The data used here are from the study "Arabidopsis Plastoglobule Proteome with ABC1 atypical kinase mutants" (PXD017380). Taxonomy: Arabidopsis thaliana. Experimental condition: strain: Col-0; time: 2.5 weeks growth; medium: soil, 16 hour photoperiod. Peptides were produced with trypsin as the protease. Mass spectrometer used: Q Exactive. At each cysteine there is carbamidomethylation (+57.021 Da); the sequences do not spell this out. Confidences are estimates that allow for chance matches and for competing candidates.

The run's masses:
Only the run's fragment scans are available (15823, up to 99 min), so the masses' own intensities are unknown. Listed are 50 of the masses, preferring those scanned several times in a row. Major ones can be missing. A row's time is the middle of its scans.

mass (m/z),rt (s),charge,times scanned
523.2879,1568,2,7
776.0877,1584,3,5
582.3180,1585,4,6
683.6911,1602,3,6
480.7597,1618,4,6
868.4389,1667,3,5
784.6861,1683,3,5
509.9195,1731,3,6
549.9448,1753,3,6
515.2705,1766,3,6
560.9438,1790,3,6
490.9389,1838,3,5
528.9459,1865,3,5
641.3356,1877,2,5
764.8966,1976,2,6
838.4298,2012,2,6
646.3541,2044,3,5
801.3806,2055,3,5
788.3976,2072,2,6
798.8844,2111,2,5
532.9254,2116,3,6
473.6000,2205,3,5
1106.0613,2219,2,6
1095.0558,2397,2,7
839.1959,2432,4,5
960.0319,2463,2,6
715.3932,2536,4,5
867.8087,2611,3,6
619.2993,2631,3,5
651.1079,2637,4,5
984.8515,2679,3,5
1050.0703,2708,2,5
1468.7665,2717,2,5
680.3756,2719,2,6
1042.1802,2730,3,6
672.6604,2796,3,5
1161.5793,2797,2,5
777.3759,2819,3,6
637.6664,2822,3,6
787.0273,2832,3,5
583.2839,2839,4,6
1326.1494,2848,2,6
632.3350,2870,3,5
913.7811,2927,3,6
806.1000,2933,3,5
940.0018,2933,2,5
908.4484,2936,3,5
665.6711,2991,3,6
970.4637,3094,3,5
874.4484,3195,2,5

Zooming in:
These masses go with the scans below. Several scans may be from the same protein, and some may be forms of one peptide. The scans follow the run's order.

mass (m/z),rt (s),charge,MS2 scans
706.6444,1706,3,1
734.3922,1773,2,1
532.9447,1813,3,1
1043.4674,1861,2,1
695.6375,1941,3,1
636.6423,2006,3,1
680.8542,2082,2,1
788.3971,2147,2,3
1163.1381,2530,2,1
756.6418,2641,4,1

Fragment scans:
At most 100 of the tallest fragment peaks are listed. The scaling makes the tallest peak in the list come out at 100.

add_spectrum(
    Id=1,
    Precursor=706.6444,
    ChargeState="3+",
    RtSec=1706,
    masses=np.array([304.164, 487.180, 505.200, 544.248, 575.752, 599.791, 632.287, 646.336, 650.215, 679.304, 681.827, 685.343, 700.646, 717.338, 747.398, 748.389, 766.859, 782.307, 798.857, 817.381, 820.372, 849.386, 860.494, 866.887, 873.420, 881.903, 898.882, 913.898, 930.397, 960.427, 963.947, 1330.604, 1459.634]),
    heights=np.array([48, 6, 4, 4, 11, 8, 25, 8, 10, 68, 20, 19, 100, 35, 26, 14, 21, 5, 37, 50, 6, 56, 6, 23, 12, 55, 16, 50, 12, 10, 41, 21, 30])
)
Peak annotations: 304.164 = y2, 505.200 = b4-17, 575.752 = y9^2+, 632.287 = y10^2+, 681.827 = y11^2+, 685.343 = y12-64^2+, 700.646 = precursor-18^3+, 717.338 = y12^2+, 766.859 = y13-64^2+, 782.307 = y6, 798.857 = y13^2+, 817.381 = y14-64^2+, 849.386 = y14^2+, 881.903 = y15-64^2+, 898.882 = b15-18^2+, 913.898 = y15^2+
Candidate: QYETM[Dioxidation]AVLRPDM[Oxidation]SEDER, 0.90

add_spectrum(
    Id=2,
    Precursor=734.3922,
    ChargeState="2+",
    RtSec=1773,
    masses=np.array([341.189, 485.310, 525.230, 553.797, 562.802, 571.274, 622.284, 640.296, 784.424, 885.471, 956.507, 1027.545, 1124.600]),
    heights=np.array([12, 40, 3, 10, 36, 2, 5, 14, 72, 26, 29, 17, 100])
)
Peak annotations: 485.310 = y4, 525.230 = internal PSDPQ, 553.797 = y11-18^2+, 562.802 = y11^2+, 784.424 = y7, 885.471 = y8, 956.507 = y9, 1027.545 = y10, 1124.600 = y11
Candidate: TEIPAATPSDPQLK, 0.90

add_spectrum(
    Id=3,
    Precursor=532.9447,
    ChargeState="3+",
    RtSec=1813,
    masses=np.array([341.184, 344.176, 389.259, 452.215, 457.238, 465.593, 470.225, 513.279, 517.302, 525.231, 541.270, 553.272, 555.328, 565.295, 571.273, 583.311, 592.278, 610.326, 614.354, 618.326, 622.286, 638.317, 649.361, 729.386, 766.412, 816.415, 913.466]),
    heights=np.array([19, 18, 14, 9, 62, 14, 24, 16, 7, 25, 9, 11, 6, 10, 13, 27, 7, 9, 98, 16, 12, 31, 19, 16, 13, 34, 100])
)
Peak annotations: 341.184 = internal PAAT, 457.238 = y8^2+, 517.302 = y4, 525.231 = internal PSDPQ, 565.295 = b6-18, 583.311 = b6, 614.354 = y5, 618.326 = y12-18^2+, 638.317 = internal PSDPQL, 729.386 = y6, 816.415 = y7, 913.466 = y8
Candidate: TEIPAATPSDPQLKE, 0.99

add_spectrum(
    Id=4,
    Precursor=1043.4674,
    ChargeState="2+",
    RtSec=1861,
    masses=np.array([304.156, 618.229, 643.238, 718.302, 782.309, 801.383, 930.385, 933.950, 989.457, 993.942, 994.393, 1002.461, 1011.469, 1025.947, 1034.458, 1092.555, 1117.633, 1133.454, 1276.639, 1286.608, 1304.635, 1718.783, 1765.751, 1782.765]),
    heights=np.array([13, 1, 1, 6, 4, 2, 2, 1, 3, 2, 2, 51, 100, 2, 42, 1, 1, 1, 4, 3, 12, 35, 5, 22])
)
Peak annotations: 304.156 = y2, 618.229 = y5-17, 718.302 = y6-64, 782.309 = y6, 930.385 = y8-64, 994.393 = y8, 1011.469 = precursor-64^2+, 1034.458 = precursor-18^2+, 1092.555 = b9, 1133.454 = y9-17, 1276.639 = a11, 1286.608 = b11-18, 1304.635 = b11, 1718.783 = b15-64, 1765.751 = b15-17, 1782.765 = b15
Candidate: QYETMAVLRPDM[Oxidation]SEDER, 0.60

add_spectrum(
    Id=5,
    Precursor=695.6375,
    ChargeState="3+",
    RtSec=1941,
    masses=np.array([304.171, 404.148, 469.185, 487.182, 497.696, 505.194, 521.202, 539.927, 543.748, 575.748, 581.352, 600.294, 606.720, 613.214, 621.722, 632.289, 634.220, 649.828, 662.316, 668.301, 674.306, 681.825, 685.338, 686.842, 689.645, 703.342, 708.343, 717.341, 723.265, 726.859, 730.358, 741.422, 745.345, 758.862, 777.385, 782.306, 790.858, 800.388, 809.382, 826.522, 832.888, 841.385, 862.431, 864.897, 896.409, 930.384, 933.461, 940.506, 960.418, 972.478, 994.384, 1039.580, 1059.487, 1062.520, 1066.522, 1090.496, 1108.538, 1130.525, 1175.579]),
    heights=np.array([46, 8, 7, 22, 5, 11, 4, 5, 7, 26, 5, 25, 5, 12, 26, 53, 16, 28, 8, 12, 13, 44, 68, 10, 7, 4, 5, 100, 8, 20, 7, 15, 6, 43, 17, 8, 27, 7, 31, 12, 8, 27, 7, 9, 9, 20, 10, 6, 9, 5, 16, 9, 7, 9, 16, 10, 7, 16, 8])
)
Relative to scan 1, this peptide measures about 33.02 Da lighter. Recurring here: scan 1's y6, y9^2+, y10^2+, y11^2+ and y12^2+.
Peak annotations: 404.148 = b3, 487.182 = b4-18, 497.696 = y8^2+, 505.194 = b4, 543.748 = y9-64^2+, 575.748 = y9^2+, 600.294 = y10-64^2+, 632.289 = y10^2+, 634.220 = b5-18, 649.828 = y11-64^2+, 674.306 = precursor-64^3+, 681.825 = y11^2+, 708.343 = y12-18^2+, 717.341 = y12^2+, 723.265 = b6, 758.862 = y13-64^2+, 782.306 = y6, 790.858 = y13^2+, 809.382 = y14-64^2+, 841.385 = y14^2+, 930.384 = y8-64, 994.384 = y8
Candidate: [Gln->pyro-Glu]-QYETM[Oxidation]AVLRPDM[Oxidation]SEDER, 0.99

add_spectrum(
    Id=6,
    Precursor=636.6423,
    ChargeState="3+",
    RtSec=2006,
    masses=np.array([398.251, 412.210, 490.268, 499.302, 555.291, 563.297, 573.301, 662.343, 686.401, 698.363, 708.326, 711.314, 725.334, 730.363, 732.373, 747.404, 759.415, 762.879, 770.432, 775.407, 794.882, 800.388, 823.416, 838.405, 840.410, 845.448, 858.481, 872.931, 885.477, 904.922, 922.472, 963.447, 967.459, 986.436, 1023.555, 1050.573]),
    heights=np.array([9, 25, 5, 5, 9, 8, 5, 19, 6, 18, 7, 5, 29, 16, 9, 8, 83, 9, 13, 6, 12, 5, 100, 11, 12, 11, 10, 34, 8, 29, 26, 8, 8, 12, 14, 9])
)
Peak annotations: 398.251 = y3-18, 412.210 = y6^2+, 490.268 = internal FDKV, 499.302 = y4-64, 563.297 = y4, 698.363 = y11-64^2+, 730.363 = y11^2+, 759.415 = y6-64, 762.879 = y12-64^2+, 794.882 = y12^2+, 823.416 = y6, 858.481 = y7-64, 904.922 = y14^2+, 922.472 = y7, 986.436 = b8, 1050.573 = y8
Candidate: VGYEM[Oxidation]FDKVPYM[Oxidation]QIR, 0.99

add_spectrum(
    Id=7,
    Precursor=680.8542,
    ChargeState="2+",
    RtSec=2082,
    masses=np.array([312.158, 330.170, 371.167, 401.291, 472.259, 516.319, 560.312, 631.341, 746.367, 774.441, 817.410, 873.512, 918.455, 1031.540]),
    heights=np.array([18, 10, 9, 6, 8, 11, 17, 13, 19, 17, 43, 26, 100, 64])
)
Peak annotations: 312.158 = b3-18, 330.170 = b3, 401.291 = y3, 516.319 = y4, 631.341 = y5, 746.367 = y6, 817.410 = y7, 918.455 = y8, 1031.540 = y9
Candidate: ETVLTADDDIIR, 0.99

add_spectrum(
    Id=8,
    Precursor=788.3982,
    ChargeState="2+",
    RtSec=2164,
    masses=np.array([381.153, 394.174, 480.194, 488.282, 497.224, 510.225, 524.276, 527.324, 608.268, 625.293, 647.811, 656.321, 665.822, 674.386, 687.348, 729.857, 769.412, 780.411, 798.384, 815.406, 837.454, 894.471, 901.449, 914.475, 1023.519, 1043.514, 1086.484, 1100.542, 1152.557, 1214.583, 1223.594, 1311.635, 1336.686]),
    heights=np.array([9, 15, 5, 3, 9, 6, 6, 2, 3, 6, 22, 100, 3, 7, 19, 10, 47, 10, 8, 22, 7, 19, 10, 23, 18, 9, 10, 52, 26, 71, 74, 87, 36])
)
Peak annotations: -
Candidate: unknown

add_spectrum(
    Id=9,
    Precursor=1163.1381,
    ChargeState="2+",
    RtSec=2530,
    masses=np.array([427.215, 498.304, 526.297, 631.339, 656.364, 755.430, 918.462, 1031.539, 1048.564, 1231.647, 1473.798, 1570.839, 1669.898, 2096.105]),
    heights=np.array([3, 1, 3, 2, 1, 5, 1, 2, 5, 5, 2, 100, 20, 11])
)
Compared with scan 7, the neutral mass is about 964.57 Da heavier. The peaks in common include scan 7's y5, y8 and y9.
Peak annotations: 498.304 = y4-18, 631.339 = y5, 656.364 = b6, 755.430 = b7, 918.462 = y8, 1031.539 = y9, 1048.564 = y19^2+, 1231.647 = y11, 1473.798 = y13, 1570.839 = y14, 1669.898 = y15, 2096.105 = y19
Candidate: TKPESIVPLETVLTADDDIIR, 0.90

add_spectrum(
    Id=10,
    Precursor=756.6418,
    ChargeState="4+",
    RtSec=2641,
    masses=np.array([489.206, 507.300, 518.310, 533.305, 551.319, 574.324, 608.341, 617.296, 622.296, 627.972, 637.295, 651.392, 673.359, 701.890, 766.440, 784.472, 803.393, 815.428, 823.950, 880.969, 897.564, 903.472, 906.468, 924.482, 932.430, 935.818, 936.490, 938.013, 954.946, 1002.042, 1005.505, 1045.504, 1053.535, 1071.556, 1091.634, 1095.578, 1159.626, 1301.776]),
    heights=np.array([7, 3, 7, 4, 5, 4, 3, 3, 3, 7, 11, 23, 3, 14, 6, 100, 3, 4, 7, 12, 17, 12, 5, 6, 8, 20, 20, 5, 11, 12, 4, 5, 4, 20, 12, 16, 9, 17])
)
Peak annotations: 518.310 = internal PLGHL, 574.324 = y5, 617.296 = internal PDEFK, 651.392 = y12^2+, 766.440 = y14^2+, 784.472 = y7, 815.428 = y15-17^2+, 823.950 = y15^2+, 880.969 = y16^2+, 897.564 = y8, 903.472 = y23^3+, 935.818 = y24^3+, 1002.042 = y18^2+, 1091.634 = y10, 1301.776 = y12
Candidate: AFPDEFKWELNDETPLGHLPLTNALR, 0.90

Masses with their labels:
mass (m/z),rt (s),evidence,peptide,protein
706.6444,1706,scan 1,QYETM[Dioxidation]AVLRPDM[Oxidation]SEDER,RPS6
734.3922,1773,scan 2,TEIPAATPSDPQLK,At5g52840
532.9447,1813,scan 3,TEIPAATPSDPQLKE,At5g52840
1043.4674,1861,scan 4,QYETMAVLRPDM[Oxidation]SEDER (uncertain),"RPS6, if the peptide is right"
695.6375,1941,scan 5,[Gln->pyro-Glu]-QYETM[Oxidation]AVLRPDM[Oxidation]SEDER,RPS6
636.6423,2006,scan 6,VGYEM[Oxidation]FDKVPYM[Oxidation]QIR,OEP21B
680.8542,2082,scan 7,ETVLTADDDIIR,RPS6
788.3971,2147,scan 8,unknown,-
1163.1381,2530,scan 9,TKPESIVPLETVLTADDDIIR,RPS6
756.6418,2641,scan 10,AFPDEFKWELNDETPLGHLPLTNALR,GUN4

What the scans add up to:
- Scans 1, 5, 7 and 9: 3 peptides of Small ribosomal subunit protein bS6c (RPS6, Q8VY91). These scans cover residues 102-118 and 175-195 of its 207 residues. Scan 4 may belong here too.
- Scans 2 and 3: 2 peptides of Probable NADH dehydrogenase [ubiquinone] 1 alpha subcomplex subunit 5, mitochondrial (At5g52840, Q9FLX7). These scans cover residues 155-169 of its 169 residues.